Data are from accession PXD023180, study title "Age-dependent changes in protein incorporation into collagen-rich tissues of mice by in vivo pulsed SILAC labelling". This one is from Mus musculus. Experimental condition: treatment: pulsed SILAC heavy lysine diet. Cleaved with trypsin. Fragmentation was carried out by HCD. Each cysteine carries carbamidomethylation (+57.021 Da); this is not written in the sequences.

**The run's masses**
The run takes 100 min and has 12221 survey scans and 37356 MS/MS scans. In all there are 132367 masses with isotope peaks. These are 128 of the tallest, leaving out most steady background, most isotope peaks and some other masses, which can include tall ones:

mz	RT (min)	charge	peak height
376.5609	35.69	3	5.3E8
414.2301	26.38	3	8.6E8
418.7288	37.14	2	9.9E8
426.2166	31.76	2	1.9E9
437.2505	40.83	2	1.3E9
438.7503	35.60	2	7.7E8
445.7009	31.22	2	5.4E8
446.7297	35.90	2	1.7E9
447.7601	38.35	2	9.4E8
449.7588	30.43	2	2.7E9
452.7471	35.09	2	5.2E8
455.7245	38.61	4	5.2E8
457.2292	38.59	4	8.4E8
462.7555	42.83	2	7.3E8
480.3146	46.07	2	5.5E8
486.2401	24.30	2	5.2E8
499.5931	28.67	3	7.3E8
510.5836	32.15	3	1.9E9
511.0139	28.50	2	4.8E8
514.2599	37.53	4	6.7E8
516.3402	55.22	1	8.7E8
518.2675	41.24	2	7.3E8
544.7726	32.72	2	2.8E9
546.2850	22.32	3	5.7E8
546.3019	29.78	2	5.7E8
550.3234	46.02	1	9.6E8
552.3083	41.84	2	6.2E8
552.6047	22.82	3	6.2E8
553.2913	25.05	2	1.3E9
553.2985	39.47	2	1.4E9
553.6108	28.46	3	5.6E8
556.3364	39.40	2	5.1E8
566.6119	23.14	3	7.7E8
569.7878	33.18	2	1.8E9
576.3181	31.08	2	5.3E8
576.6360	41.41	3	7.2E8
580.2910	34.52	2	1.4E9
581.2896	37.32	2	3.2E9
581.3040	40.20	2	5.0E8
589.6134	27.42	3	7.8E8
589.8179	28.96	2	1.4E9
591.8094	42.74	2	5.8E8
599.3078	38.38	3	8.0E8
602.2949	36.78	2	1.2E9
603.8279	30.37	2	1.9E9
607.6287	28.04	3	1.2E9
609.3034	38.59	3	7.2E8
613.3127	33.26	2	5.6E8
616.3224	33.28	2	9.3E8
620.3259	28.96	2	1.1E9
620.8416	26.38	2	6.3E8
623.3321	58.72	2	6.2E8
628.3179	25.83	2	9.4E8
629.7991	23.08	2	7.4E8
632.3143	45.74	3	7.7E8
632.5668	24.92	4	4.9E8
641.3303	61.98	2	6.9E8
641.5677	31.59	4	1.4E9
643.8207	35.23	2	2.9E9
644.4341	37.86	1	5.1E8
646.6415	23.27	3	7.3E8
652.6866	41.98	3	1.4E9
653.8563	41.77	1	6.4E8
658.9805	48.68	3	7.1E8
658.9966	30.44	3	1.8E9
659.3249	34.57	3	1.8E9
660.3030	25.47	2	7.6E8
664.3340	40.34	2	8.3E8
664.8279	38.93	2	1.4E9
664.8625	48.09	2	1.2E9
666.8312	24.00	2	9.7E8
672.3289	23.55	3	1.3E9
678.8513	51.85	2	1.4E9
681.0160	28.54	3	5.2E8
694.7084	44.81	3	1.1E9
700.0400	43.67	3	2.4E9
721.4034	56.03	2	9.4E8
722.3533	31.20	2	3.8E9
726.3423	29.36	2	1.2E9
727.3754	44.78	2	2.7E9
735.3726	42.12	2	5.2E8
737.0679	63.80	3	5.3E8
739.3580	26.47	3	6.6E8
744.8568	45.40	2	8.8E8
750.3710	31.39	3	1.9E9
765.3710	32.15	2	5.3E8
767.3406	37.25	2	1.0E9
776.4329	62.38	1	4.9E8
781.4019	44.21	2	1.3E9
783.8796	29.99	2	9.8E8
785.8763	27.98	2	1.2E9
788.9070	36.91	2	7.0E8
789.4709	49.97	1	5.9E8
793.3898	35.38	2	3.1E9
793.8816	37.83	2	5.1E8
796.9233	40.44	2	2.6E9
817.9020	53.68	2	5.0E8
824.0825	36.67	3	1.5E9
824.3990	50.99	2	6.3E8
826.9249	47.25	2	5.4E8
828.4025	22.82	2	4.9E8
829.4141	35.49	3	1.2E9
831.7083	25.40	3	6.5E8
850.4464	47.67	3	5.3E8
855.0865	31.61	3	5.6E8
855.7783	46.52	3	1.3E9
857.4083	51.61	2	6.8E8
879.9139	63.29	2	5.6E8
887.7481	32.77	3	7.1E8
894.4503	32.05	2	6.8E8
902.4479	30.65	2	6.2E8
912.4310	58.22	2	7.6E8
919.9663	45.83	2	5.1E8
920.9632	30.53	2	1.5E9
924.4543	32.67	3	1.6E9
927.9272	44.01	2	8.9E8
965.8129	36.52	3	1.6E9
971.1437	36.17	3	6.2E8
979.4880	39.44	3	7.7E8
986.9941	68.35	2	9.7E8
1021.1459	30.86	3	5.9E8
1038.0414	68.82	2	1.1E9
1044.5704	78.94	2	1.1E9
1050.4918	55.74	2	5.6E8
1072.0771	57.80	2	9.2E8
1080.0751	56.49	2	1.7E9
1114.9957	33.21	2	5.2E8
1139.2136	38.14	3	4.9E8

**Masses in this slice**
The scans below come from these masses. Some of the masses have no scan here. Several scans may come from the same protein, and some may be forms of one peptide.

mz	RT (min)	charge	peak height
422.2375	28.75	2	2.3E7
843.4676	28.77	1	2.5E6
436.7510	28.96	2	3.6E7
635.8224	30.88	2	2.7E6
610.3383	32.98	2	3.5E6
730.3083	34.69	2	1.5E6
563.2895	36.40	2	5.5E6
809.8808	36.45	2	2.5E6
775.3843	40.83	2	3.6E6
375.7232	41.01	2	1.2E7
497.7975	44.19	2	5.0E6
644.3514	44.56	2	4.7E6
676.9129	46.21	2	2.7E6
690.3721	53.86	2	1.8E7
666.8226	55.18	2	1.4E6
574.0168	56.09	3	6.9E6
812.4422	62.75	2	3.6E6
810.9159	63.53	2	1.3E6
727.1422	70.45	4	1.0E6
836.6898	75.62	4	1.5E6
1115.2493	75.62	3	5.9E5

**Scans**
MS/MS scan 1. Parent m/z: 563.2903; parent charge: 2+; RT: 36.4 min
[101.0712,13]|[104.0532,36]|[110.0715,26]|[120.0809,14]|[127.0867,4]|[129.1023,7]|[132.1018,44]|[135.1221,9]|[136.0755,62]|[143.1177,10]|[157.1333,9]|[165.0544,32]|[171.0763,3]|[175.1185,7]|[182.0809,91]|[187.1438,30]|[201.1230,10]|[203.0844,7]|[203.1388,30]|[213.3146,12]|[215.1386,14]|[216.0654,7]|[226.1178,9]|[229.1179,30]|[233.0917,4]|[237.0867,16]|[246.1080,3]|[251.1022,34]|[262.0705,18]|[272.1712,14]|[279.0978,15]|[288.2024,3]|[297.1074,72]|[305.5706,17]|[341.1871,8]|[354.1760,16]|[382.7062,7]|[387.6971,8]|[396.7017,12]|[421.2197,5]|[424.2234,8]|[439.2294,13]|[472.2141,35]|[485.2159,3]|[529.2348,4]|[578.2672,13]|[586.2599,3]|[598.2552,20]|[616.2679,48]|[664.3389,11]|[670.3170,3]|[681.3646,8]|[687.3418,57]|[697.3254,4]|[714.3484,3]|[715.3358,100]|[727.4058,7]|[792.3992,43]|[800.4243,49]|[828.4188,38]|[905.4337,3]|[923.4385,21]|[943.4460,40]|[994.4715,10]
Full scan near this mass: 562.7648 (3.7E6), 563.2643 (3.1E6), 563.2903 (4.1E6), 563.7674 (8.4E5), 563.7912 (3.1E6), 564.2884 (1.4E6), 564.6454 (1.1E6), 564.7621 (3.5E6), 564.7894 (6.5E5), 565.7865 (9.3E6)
Ranked matches:
1. TLSHPQQMAL	99%
Source protein: Talin-1 (Tln1, P26039)
Matched peaks:
* 101.07 = imm. Q
* 104.05 = imm. M
* 110.07 = imm. H
* 132.10 = y1+
* 187.14 = a2+
* 203.14 = y2+
* 215.14 = b2+
* 354.18 = int(PQQ)
* 387.70 = b7-H2O++
* 396.70 = b7++
* 421.22 = b4-H2O+
* 439.23 = b4+
* 485.22 = int(PQQM)
* 664.34 = b6+
* 670.32 = y6-NH3+
* 687.34 = y6+
* 792.40 = b7+
* 905.43 = b8-H2O+
* 923.44 = b8+
* 994.47 = b9+

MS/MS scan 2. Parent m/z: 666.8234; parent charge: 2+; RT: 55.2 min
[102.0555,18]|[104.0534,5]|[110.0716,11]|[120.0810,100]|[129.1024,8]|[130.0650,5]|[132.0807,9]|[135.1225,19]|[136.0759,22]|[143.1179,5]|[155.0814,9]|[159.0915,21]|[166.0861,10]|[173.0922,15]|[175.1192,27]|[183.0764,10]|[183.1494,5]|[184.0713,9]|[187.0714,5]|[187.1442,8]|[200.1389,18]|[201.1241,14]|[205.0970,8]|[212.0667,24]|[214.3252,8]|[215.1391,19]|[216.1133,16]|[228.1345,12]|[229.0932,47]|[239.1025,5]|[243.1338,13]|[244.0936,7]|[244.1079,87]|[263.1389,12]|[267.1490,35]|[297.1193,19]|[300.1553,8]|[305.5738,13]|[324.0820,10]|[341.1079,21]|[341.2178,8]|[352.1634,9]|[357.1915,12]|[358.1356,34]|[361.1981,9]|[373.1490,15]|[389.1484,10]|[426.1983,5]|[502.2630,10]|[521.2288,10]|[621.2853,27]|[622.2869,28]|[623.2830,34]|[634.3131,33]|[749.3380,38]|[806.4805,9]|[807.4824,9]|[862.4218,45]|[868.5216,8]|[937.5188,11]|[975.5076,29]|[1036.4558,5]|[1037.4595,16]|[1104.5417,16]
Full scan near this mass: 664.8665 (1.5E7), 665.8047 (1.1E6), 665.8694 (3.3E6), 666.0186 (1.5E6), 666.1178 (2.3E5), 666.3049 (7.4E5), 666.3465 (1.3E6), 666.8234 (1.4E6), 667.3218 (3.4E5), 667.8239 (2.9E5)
Ranked matches:
1. NNELLDLCWR	99%
Source protein: Glutathione hydrolase 5 proenzyme (Ggt5, Q9Z2A9)
Matched peaks:
* 102.06 = imm. E
* 159.09 = imm. W
* 175.12 = y1+
* 212.07 = b2-NH3+
* 229.09 = b2+
* 341.11 = b3-NH3+
* 358.14 = b3+
* 361.20 = y2+
* 389.15 = int(DLC)
* 521.23 = y3+
* 634.31 = y4+
* 749.34 = y5+
* 862.42 = y6+
* 975.51 = y7+
* 1104.54 = y8+

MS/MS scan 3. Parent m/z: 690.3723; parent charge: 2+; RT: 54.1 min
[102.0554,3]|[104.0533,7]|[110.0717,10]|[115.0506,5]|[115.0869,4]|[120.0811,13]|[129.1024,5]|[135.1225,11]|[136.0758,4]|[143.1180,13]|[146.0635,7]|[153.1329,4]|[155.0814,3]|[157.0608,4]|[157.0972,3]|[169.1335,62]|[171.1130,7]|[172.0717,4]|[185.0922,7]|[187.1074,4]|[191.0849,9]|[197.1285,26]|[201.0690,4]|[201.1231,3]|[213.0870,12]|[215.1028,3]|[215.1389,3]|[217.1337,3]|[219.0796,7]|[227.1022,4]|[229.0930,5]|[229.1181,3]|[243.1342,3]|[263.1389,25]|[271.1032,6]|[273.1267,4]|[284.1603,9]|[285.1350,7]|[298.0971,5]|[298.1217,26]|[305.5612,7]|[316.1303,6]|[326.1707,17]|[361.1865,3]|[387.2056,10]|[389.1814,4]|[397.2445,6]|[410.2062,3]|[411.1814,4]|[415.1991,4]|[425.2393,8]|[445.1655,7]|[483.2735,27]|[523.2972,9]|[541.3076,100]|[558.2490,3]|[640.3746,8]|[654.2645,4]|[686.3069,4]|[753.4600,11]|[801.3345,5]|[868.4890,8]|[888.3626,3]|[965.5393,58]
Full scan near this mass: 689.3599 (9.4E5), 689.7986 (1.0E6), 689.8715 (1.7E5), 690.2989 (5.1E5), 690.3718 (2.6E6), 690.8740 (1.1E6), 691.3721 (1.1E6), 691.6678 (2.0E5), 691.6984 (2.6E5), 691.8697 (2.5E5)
Ranked matches:
1. MSPVPDLVPGSFK[Label:13C(6)]	99%
Source protein: Fibrinogen alpha chain (Fga, E9PV24)
Matched peaks:
* 104.05 = imm. M
* 120.08 = imm. F
* 135.12 = y1-H2O+
* 153.13 = y1+
* 155.08 = int(PG)
* 157.10 = int(SP-CO)
* 169.13 = int(PV-CO)
* 185.09 = int(SP)
* 191.08 = a2+
* 197.13 = int(PV)
* 201.07 = b2-H2O+
* 201.12 = int(DL-CO)
* 213.09 = int(PD)
* 219.08 = b2+
* 229.12 = int(DL)
* 284.16 = int(SPV)
* 298.12 = b3-H2O+
* 316.13 = b3+
* 326.17 = int(PDL)
* 387.21 = a4+
* 389.18 = int(PGSF)
* 415.20 = b4+
* 425.24 = int(VPDL)
* 483.27 = y9++
* 523.30 = y5-H2O+
* 541.31 = y5+
* 640.37 = y6+
* 753.46 = y7+
* 868.49 = y8+
* 965.54 = y9+

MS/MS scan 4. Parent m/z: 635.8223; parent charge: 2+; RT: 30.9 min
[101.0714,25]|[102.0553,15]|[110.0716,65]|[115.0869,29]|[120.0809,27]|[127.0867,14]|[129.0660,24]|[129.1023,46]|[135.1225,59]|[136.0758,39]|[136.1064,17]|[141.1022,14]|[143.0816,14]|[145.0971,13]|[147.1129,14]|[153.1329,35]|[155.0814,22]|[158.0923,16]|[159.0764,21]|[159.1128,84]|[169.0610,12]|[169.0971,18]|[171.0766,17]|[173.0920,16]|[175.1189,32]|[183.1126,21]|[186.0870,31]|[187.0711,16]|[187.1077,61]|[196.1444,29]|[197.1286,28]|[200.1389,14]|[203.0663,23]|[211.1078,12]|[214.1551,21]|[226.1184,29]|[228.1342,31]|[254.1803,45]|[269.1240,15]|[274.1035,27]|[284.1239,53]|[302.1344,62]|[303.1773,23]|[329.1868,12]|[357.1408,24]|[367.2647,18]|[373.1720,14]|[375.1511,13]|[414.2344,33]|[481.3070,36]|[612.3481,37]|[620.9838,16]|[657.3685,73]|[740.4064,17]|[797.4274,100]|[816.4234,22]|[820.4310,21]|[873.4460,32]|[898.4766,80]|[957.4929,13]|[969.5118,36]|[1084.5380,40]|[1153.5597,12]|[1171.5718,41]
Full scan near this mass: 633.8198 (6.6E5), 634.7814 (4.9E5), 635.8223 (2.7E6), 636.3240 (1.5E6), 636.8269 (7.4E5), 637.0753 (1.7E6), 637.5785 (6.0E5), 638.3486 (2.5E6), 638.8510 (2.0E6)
Ranked matches:
1. VSDATGQMNLTK[Label:13C(6)]	99%
Source protein: Macrophage-capping protein (Capg, P24452)
Matched peaks:
* 101.07 = imm. Q
* 135.12 = y1-H2O+
* 136.11 = y1-NH3+
* 145.10 = int(AT-CO)
* 153.13 = y1+
* 155.08 = int(AT-H2O)
* 158.09 = int(GQ-CO)
* 159.08 = int(TG)
* 159.11 = a2+
* 169.10 = b2-H2O+
* 173.09 = int(AT)
* 186.09 = int(GQ)
* 187.07 = int(DA)
* 187.11 = b2+
* 200.14 = int(NL-CO)
* 203.07 = int(SD)
* 228.13 = int(NL)
* 254.18 = y2+
* 274.10 = int(SDA)
* 284.12 = b3-H2O+
* 302.13 = b3+
* 367.26 = y3+
* 373.17 = b4+
* 375.15 = int(SDAT)
* 481.31 = y4+
* 612.35 = y5+
* 740.41 = y6+
* 797.43 = y7+
* 898.48 = y8+
* 969.51 = y9+
* 1084.54 = y10+
* 1153.56 = y11-H2O+
* 1171.57 = y11+

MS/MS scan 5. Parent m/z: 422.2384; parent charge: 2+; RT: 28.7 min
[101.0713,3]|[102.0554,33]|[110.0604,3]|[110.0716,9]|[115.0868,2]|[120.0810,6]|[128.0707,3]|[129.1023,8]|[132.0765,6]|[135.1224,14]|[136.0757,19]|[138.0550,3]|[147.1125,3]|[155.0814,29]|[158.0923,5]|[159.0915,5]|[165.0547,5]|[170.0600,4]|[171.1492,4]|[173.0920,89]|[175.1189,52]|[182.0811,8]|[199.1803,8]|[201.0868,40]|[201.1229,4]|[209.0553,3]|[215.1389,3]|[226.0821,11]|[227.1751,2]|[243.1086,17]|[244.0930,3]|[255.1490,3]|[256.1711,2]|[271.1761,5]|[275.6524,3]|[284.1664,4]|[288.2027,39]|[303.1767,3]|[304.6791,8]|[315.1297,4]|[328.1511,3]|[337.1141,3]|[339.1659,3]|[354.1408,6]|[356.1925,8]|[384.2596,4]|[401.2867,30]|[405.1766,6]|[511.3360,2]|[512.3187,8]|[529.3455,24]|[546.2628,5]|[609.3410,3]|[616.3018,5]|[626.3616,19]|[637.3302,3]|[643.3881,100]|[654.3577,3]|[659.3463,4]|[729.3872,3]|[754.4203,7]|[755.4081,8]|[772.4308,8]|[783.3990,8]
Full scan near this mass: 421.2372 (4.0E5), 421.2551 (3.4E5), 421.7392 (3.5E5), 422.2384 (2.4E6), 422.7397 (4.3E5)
Ranked matches:
1. AEGGQILR	99%
Source protein: Sorting nexin-16 (Snx16, Q8C080)
Matched peaks:
* 101.07 = imm. Q
* 102.06 = imm. E
* 158.09 = y1-NH3+
* 173.09 = a2+
* 175.12 = y1+
* 199.18 = int(IL-CO)
* 201.09 = b2+
* 226.08 = int(EGG-H2O)
* 227.18 = int(IL)
* 243.11 = int(GGQ)
* 244.09 = int(EGG)
* 271.18 = y2-NH3+
* 288.20 = y2+
* 315.13 = b4+
* 356.19 = int(GGQI)
* 384.26 = y3-NH3+
* 401.29 = y3+
* 511.34 = y4-H2O+
* 512.32 = y4-NH3+
* 529.35 = y4+
* 626.36 = y6-NH3+
* 643.39 = y6+
* 754.42 = y7-H2O+
* 755.41 = y7-NH3+
* 772.43 = y7+

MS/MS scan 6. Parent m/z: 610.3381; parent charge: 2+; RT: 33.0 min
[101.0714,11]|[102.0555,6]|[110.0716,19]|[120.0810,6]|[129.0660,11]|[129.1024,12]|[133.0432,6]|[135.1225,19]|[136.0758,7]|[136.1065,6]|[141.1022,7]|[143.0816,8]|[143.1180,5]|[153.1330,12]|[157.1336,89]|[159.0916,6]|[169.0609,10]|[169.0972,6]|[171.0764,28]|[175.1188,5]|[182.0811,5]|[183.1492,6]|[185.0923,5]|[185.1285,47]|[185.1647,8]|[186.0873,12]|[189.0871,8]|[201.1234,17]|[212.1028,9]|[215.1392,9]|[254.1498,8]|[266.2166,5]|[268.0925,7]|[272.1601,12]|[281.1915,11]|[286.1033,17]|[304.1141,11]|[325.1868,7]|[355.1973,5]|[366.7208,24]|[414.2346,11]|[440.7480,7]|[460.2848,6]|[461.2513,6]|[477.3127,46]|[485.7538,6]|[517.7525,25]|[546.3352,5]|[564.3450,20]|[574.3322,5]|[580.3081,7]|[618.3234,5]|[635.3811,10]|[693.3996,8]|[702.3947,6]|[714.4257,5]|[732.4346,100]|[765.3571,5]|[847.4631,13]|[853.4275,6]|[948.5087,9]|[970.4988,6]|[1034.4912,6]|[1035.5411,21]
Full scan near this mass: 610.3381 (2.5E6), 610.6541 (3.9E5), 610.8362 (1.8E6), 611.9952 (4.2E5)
Ranked matches:
1. ALSTDPASPNLK[Label:13C(6)]	90%
Source protein: Talin-1 (Tln1, P26039)
Matched peaks:
* 135.12 = y1-H2O+
* 136.11 = y1-NH3+
* 141.10 = int(PA-CO)
* 153.13 = y1+
* 157.13 = a2+
* 169.10 = int(PA)
* 171.08 = int(ST-H2O)
* 185.09 = int(SP)
* 185.13 = b2+
* 189.09 = int(ST)
* 201.12 = int(LS)
* 212.10 = int(PN)
* 254.15 = b3-H2O+
* 266.22 = y2+
* 272.16 = b3+
* 286.10 = int(STD-H2O)
* 304.11 = int(STD)
* 325.19 = int(PNL)
* 355.20 = b4-H2O+
* 366.72 = y7++
* 460.28 = y4-NH3+
* 477.31 = y4+
* 546.34 = y5-H2O+
* 564.35 = y5+
* 580.31 = int(PASPNL)
* 635.38 = y6+
* 714.43 = y7-H2O+
* 732.43 = y7+
* 847.46 = y8+
* 948.51 = y9+
* 1035.54 = y10+

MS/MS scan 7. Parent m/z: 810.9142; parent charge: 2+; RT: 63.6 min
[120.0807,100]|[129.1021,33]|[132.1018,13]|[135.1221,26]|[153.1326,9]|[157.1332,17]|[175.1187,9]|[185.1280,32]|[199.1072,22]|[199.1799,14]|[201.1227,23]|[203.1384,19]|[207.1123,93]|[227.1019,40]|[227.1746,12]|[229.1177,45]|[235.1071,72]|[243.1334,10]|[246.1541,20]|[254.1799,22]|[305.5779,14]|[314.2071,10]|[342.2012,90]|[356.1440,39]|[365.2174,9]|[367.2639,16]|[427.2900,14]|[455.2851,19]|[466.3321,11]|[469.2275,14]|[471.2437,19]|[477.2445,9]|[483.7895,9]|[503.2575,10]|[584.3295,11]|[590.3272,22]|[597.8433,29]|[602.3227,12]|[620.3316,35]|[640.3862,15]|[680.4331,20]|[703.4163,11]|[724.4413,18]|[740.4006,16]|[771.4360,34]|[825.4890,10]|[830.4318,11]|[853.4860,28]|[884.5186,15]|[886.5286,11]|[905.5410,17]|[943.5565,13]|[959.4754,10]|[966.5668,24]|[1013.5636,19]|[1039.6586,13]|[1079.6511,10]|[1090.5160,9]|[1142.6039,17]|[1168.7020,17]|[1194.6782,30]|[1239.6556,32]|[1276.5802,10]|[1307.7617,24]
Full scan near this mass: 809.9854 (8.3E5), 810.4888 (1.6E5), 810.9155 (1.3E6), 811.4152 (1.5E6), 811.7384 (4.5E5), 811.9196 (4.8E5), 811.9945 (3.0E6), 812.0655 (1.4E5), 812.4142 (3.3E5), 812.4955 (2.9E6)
Ranked matches:
1. AFYPEEISSMVLTK[Label:13C(6)]	95%
Source protein: Heat shock 70 kDa protein 1-like (Hspa1l, P16627)
Matched peaks:
* 120.08 = imm. F
* 135.12 = y1-H2O+
* 153.13 = y1+
* 254.18 = y2+
* 314.21 = int(VLT)
* 356.14 = int(PEE)
* 367.26 = y3+
* 466.33 = y4+
* 469.23 = int(PEEI)
* 620.33 = y11++
* 771.44 = y7+
* 884.52 = y8+
* 1013.56 = y9+
* 1142.60 = y10+
* 1239.66 = y11+

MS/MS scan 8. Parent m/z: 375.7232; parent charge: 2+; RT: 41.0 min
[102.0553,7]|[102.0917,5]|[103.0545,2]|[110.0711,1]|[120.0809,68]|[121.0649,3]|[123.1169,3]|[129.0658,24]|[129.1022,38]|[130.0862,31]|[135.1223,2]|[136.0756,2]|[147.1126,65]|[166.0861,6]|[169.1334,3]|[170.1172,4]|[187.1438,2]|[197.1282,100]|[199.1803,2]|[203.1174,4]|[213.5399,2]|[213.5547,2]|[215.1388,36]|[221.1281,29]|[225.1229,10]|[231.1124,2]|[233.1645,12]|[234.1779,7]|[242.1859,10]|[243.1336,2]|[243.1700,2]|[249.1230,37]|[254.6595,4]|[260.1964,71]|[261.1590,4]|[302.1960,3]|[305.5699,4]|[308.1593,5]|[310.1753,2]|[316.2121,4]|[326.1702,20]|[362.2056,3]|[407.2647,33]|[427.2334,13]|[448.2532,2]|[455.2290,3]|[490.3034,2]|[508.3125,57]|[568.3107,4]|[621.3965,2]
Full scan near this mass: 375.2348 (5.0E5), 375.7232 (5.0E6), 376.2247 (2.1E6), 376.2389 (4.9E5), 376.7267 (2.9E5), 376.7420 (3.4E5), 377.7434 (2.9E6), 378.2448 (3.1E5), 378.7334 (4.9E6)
Ranked matches: unknown

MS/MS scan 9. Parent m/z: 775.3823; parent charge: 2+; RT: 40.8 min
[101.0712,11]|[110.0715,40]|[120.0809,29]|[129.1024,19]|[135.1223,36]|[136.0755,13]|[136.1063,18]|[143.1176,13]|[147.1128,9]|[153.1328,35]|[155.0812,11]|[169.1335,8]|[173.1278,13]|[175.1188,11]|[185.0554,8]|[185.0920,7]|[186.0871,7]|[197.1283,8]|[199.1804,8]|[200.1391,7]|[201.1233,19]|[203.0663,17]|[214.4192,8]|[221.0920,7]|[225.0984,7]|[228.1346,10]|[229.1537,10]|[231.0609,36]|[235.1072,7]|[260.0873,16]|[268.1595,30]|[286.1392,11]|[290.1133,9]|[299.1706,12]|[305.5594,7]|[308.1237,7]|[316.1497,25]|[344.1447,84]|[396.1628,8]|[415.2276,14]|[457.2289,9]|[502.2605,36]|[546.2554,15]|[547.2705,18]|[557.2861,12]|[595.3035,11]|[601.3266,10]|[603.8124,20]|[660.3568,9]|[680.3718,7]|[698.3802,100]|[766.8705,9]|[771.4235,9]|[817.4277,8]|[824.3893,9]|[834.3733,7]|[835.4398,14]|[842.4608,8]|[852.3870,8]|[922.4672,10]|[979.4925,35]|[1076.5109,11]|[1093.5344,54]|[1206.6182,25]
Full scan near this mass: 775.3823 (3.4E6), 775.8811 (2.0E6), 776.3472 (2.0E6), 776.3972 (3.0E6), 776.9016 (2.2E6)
Ranked matches:
1. DDILNGSHPVSFDK[Label:13C(6)]	99%
Source protein: Talin-1 (Tln1, P26039)
Matched peaks:
* 110.07 = imm. H
* 120.08 = imm. F
* 135.12 = y1-H2O+
* 136.11 = y1-NH3+
* 153.13 = y1+
* 169.13 = int(PV-CO)
* 197.13 = int(PV)
* 200.14 = int(LN-CO)
* 203.07 = a2+
* 225.10 = int(SH)
* 228.13 = int(LN)
* 231.06 = b2+
* 235.11 = int(SF)
* 268.16 = y2+
* 316.15 = a3+
* 344.14 = b3+
* 396.16 = int(NGSH)
* 415.23 = y3+
* 457.23 = b4+
* 502.26 = y4+
* 546.26 = int(PVSFD)
* 547.27 = y10++
* 595.30 = y11-NH3++
* 601.33 = y5+
* 603.81 = y11++
* 660.36 = y12++
* 680.37 = y6-H2O+
* 698.38 = y6+
* 766.87 = parent-NH3++
* 817.43 = y7-H2O+
* 824.39 = a8+
* 834.37 = b8-H2O+
* 835.44 = y7+
* 852.39 = b8+
* 922.47 = y8+
* 979.49 = y9+
* 1076.51 = y10-NH3+
* 1093.53 = y10+
* 1206.62 = y11+

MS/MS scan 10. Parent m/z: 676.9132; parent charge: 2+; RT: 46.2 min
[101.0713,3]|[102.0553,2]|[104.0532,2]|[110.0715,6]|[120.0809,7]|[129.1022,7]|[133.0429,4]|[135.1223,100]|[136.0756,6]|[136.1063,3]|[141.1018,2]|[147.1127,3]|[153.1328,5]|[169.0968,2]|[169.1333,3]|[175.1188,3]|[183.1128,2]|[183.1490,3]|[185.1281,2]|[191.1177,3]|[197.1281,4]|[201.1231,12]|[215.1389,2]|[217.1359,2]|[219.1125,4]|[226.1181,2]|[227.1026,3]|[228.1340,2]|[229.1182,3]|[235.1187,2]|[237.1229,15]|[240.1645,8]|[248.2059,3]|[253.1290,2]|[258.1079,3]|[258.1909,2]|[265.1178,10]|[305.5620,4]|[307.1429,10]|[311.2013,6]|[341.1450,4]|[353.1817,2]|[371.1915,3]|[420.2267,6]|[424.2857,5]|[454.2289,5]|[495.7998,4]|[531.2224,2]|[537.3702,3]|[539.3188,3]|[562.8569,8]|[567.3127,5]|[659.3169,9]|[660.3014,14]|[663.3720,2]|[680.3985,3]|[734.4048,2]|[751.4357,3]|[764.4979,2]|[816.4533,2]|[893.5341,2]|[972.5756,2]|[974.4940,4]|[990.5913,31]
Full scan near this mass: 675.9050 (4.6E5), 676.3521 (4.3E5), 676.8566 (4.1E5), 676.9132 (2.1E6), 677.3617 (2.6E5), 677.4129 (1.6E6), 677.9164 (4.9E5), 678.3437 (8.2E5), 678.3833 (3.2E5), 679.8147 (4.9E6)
Ranked matches:
1. DLK[Label:13C(6)]PENLLLASK[Label:13C(6)]	99%
Source protein: Calcium/calmodulin-dependent protein kinase type II subunit alpha (Camk2a, P11798) (or a close relative)
Matched peaks:
* 102.06 = imm. E
* 135.12 = y1-H2O+
* 136.11 = y1-NH3+
* 153.13 = y1+
* 201.12 = a2+
* 229.12 = b2+
* 240.16 = y2+
* 311.20 = y3+
* 341.15 = int(PEN)
* 424.29 = y4+
* 454.23 = int(PENL)
* 495.80 = y9++
* 537.37 = y5+
* 562.86 = y10++
* 567.31 = int(PENLL)
* 680.40 = int(PENLLL)
* 764.50 = y7+
* 816.45 = b7+
* 893.53 = y8+
* 972.58 = y9-H2O+
* 990.59 = y9+

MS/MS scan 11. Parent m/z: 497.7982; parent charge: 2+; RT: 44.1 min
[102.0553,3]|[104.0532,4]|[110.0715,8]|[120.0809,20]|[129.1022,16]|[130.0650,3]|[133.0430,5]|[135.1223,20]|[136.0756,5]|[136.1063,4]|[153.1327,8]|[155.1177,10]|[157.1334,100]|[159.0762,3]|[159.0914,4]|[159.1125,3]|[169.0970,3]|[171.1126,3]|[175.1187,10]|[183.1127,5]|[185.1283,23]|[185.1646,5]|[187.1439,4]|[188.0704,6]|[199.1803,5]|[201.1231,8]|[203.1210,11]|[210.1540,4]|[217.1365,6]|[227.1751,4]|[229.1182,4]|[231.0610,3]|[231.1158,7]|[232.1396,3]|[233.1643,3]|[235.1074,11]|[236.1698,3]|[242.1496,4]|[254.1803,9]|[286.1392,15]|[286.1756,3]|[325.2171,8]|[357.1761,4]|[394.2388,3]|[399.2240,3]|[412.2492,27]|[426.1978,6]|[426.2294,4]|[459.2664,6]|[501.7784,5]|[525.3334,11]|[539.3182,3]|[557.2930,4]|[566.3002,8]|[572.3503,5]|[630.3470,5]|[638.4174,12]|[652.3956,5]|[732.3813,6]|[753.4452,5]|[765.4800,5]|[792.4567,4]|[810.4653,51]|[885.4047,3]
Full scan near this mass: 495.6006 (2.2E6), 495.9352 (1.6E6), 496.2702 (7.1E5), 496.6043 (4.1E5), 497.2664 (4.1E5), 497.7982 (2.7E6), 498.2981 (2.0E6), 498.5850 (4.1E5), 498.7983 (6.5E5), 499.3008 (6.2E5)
Ranked matches:
1. ALGDLISATK[Label:13C(6)]	99%
Source protein: Talin-1 (Tln1, P26039)
Matched peaks:
* 135.12 = y1-H2O+
* 136.11 = y1-NH3+
* 153.13 = y1+
* 157.13 = a2+
* 159.08 = int(SA)
* 171.11 = int(LG)
* 183.11 = int(IS-H2O)
* 185.13 = b2+
* 199.18 = int(LI-CO)
* 201.12 = int(IS)
* 227.18 = int(LI)
* 229.12 = int(DL)
* 236.17 = y2-H2O+
* 242.15 = b3+
* 254.18 = y2+
* 286.14 = int(LGD)
* 325.22 = y3+
* 357.18 = b4+
* 394.24 = y4-H2O+
* 399.22 = int(LGDL)
* 412.25 = y4+
* 525.33 = y5+
* 638.42 = y6+
* 753.45 = y7+
* 792.46 = y8-H2O+
* 810.47 = y8+

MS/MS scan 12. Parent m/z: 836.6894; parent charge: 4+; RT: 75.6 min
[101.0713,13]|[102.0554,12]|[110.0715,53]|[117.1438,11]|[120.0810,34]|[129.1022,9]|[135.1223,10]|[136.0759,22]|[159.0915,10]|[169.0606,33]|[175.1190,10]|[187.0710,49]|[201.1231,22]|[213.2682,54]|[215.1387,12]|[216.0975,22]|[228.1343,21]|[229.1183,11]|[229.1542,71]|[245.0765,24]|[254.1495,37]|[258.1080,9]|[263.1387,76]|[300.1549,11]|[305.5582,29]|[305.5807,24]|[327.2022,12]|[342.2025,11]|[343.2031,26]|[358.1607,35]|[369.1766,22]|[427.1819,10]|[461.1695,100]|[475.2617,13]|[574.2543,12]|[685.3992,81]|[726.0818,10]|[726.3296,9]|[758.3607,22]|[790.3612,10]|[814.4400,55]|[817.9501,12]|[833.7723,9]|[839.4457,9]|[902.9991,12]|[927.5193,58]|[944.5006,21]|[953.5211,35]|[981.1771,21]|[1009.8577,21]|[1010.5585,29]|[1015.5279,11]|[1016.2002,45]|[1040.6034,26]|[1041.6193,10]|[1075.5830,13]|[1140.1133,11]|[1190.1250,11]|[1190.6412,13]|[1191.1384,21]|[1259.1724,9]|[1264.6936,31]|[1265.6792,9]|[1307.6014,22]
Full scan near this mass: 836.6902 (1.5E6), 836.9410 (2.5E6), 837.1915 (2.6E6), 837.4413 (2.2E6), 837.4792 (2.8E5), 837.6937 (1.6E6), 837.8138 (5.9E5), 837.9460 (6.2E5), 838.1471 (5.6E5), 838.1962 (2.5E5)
Ranked matches:
1. EGISQEALHTQMLTAVQEISHLIEPLASAAR	99%
Source protein: Talin-1 (Tln1, P26039)
Matched peaks:
* 101.07 = imm. Q
* 102.06 = a1+
* 110.07 = imm. H
* 169.06 = b2-H2O+
* 175.12 = y1+
* 187.07 = b2+
* 201.12 = int(IS)
* 215.14 = int(LT)
* 216.10 = int(SQ)
* 228.13 = int(VQ)
* 258.11 = int(QE)
* 300.15 = b3+
* 343.20 = y7++
* 369.18 = b4-H2O+
* 475.26 = y5+
* 685.40 = y7+
* 814.44 = y8+
* 817.95 = y15++
* 839.45 = y23+++
* 903.00 = y17++
* 927.52 = y9+
* 953.52 = y18++
* 1009.86 = b28+++
* 1015.53 = y28+++
* 1040.60 = y10+
* 1075.58 = y20++
* 1190.13 = y22++
* 1264.69 = y12+
* 1307.60 = b12-H2O+

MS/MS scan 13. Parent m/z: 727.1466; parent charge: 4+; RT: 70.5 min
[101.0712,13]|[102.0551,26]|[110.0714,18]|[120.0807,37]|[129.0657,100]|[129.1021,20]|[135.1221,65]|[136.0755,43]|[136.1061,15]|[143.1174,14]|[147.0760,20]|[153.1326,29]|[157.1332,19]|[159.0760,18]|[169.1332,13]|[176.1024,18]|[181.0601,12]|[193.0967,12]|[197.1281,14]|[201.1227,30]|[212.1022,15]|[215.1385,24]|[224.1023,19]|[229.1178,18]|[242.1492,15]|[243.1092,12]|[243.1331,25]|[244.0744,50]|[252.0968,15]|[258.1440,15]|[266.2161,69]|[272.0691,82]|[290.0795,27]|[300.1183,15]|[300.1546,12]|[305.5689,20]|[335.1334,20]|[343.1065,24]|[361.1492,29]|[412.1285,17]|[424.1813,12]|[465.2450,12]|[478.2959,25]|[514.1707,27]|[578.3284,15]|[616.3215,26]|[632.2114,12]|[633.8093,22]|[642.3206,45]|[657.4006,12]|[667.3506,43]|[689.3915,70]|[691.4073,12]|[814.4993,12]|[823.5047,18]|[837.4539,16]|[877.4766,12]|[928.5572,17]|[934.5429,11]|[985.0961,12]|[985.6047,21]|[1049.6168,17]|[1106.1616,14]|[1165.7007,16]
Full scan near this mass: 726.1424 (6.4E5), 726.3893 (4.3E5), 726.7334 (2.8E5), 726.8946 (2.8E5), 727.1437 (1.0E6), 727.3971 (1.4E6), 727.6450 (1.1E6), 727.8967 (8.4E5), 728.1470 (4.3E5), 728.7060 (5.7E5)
Ranked matches:
1. ECANGYLELLDHVLLTLQK[Label:13C(6)]PNPDLK[Label:13C(6)]	99%
Source protein: Talin-1 (Tln1, P26039)
Matched peaks:
* 101.07 = imm. Q
* 102.06 = a1+
* 110.07 = imm. H
* 135.12 = y1-H2O+
* 136.08 = imm. Y
* 136.11 = y1-NH3+
* 153.13 = y1+
* 243.11 = int(ANG)
* 266.22 = y2+
* 272.07 = b2-H2O+
* 290.08 = b2+
* 335.13 = int(NGY)
* 343.11 = b3-H2O+
* 424.18 = int(PNPD)
* 465.25 = int(LDHV)
* 478.30 = y4+
* 514.17 = b5-H2O+
* 689.39 = y6+
* 814.50 = y14++
* 823.50 = y7+
* 928.56 = y16++
* 934.54 = y8-NH3+
* 985.10 = y17++
* 985.60 = y17++ M+1
* 1049.62 = y18++
* 1106.16 = y19++
* 1165.70 = y10+

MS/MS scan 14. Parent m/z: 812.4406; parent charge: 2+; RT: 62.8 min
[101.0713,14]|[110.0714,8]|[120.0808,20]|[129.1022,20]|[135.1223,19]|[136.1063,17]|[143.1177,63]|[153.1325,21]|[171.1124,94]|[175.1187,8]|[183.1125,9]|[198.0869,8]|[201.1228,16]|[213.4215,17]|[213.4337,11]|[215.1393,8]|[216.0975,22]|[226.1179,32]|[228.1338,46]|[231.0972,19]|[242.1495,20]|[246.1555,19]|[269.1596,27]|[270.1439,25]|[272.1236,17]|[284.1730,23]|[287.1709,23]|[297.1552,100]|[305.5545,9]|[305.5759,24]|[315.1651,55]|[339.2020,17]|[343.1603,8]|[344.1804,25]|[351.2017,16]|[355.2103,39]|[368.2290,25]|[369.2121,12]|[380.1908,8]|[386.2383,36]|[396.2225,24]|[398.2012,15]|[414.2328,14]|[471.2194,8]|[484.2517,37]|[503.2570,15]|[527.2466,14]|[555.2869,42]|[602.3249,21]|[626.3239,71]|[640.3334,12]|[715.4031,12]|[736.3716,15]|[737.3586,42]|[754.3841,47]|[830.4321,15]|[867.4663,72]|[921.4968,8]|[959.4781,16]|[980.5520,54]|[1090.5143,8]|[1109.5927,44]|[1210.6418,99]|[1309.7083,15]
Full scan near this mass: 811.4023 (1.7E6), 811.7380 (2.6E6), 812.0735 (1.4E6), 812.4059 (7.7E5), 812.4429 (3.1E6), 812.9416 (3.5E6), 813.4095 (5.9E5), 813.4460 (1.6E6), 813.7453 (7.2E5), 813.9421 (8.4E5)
Ranked matches:
1. VAGSVTELIQAAEAMK[Label:13C(6)]	99%
Source protein: Talin-1 (Tln1, P26039)
Matched peaks:
* 101.07 = imm. Q
* 135.12 = y1-H2O+
* 136.11 = y1-NH3+
* 143.12 = a2+
* 153.13 = y1+
* 171.11 = b2+
* 183.11 = int(VT-H2O)
* 198.09 = int(AGS-H2O)
* 201.12 = int(VT)
* 216.10 = int(AGS)
* 228.13 = b3+
* 231.10 = int(TE)
* 242.15 = int(IQ)
* 272.12 = int(AAE)
* 284.17 = y2+
* 287.17 = a4+
* 297.16 = b4-H2O+
* 315.17 = b4+
* 343.16 = int(AAEA)
* 344.18 = int(TEL)
* 355.21 = y3+
* 386.24 = a5+
* 396.22 = b5-H2O+
* 414.23 = b5+
* 484.25 = y4+
* 555.29 = y5+
* 626.32 = y6+
* 736.37 = y7-H2O+
* 737.36 = y7-NH3+
* 754.38 = y7+
* 867.47 = y8+
* 980.55 = y9+
* 1109.59 = y10+
* 1210.64 = y11+
* 1309.71 = y12+

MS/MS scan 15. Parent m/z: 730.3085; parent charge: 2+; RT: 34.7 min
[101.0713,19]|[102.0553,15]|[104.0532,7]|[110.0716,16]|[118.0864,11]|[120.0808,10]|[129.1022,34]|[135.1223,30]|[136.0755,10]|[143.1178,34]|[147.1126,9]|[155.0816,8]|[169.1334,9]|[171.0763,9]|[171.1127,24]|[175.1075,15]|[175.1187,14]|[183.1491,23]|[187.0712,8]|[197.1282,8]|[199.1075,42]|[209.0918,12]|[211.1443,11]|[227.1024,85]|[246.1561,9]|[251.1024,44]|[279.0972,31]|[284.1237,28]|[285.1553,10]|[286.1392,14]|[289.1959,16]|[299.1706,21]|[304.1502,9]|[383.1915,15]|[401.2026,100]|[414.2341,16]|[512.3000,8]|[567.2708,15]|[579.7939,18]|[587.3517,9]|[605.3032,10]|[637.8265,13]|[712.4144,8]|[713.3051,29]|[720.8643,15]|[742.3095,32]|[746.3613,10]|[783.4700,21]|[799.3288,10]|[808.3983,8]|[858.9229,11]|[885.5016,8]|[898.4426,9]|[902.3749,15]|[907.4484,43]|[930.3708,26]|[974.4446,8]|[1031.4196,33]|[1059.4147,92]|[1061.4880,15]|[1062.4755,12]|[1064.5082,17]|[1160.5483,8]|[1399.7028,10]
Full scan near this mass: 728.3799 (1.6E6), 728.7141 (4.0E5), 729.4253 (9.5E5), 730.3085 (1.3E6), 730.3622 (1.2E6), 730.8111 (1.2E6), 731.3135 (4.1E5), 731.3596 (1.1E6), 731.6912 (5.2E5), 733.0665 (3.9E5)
Ranked matches:
1. SRDNGPDGMEPEGV	98%
Source protein: Eukaryotic initiation factor 4A-I (Eif4a1, P60843)
Matched peaks:
* 102.06 = imm. E
* 104.05 = imm. M
* 118.09 = y1+
* 175.11 = y2+
* 284.12 = int(PEG)
* 286.14 = y3-H2O+
* 304.15 = y3+
* 383.19 = y4-H2O+
* 401.20 = y4+
* 742.31 = b7+
* 799.33 = b8+
* 902.37 = a9+
* 930.37 = b9+
* 1031.42 = a10+
* 1059.41 = b10+

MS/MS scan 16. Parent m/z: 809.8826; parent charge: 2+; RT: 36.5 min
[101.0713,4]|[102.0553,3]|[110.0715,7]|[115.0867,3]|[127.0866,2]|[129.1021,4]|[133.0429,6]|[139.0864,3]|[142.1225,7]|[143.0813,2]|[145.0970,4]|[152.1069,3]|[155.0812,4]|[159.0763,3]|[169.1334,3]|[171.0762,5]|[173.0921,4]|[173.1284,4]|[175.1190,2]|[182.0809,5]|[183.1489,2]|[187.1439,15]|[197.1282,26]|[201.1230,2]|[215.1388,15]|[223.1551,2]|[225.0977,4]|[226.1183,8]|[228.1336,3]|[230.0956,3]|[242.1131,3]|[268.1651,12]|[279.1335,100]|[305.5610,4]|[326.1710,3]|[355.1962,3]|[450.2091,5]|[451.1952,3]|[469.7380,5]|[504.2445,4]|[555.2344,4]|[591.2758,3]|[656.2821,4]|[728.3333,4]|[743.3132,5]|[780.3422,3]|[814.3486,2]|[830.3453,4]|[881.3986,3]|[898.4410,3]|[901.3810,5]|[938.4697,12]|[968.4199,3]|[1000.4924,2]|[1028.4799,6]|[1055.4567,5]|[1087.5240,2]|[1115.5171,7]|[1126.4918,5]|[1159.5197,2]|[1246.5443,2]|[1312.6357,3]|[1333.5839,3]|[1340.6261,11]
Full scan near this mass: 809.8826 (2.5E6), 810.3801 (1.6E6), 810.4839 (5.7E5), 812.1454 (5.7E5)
Ranked matches:
1. LTASSTCGLHSPQPY	99%
Source protein: Laminin subunit beta-2 (Lamb2, Q61292)
Matched peaks:
* 101.07 = imm. Q
* 110.07 = imm. H
* 133.04 = imm. C(cam)
* 145.10 = int(TA-CO)
* 155.08 = int(TA-H2O)
* 159.08 = int(AS)
* 173.09 = int(TA)
* 182.08 = y1+
* 187.14 = a2+
* 197.13 = b2-H2O+
* 215.14 = b2+
* 225.10 = int(HS)
* 226.12 = int(PQ)
* 268.17 = b3-H2O+
* 279.13 = y2+
* 355.20 = b4-H2O+
* 450.21 = int(HSPQ)
* 504.24 = y4+
* 591.28 = y5+
* 728.33 = y6+
* 898.44 = y8+
* 1000.49 = a10+
* 1028.48 = b10+
* 1087.52 = a11+
* 1115.52 = b11+
* 1159.52 = y10+
* 1246.54 = y11+
* 1312.64 = a13+
* 1333.58 = y12+
* 1340.63 = b13+

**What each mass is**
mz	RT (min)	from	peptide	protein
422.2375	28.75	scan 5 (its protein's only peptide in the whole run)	AEGGQILR	Snx16 (rests on one peptide)
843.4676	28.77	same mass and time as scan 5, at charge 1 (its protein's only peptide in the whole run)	AEGGQILR	Snx16 (rests on one peptide)
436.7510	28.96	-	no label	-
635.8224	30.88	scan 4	VSDATGQMNLTK[Label:13C(6)]	Capg
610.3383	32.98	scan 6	ALSTDPASPNLK[Label:13C(6)]	Tln1
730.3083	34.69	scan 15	SRDNGPDGMEPEGV	Eif4a1
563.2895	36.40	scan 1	TLSHPQQMAL	Tln1
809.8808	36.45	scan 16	LTASSTCGLHSPQPY	Lamb2
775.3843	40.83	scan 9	DDILNGSHPVSFDK[Label:13C(6)]	Tln1
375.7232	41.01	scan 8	no label	-
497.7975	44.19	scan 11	ALGDLISATK[Label:13C(6)]	Tln1
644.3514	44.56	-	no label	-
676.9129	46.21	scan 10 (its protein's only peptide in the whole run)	DLK[Label:13C(6)]PENLLLASK[Label:13C(6)]	Camk2a (or a close relative) (rests on one peptide)
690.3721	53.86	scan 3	MSPVPDLVPGSFK[Label:13C(6)]	Fga
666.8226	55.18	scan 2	NNELLDLCWR	Ggt5
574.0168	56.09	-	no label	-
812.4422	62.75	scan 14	VAGSVTELIQAAEAMK[Label:13C(6)]	Tln1
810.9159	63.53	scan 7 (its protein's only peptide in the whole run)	AFYPEEISSMVLTK[Label:13C(6)]	Hspa1l (rests on one peptide)
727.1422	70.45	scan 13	ECANGYLELLDHVLLTLQK[Label:13C(6)]PNPDLK[Label:13C(6)]	Tln1
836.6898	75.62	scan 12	EGISQEALHTQMLTAVQEISHLIEPLASAAR	Tln1
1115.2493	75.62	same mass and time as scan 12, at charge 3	EGISQEALHTQMLTAVQEISHLIEPLASAAR	Tln1

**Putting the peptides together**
- Scans 1, 6, 9, 11, 12, 13 and 14: 7 peptides of Talin-1 (Tln1, P26039). These scans cover residues 221-234, 1321-1332, 1691-1721, 1752-1761, 2090-2099, 2242-2266 and 2276-2291 of its 2541 residues.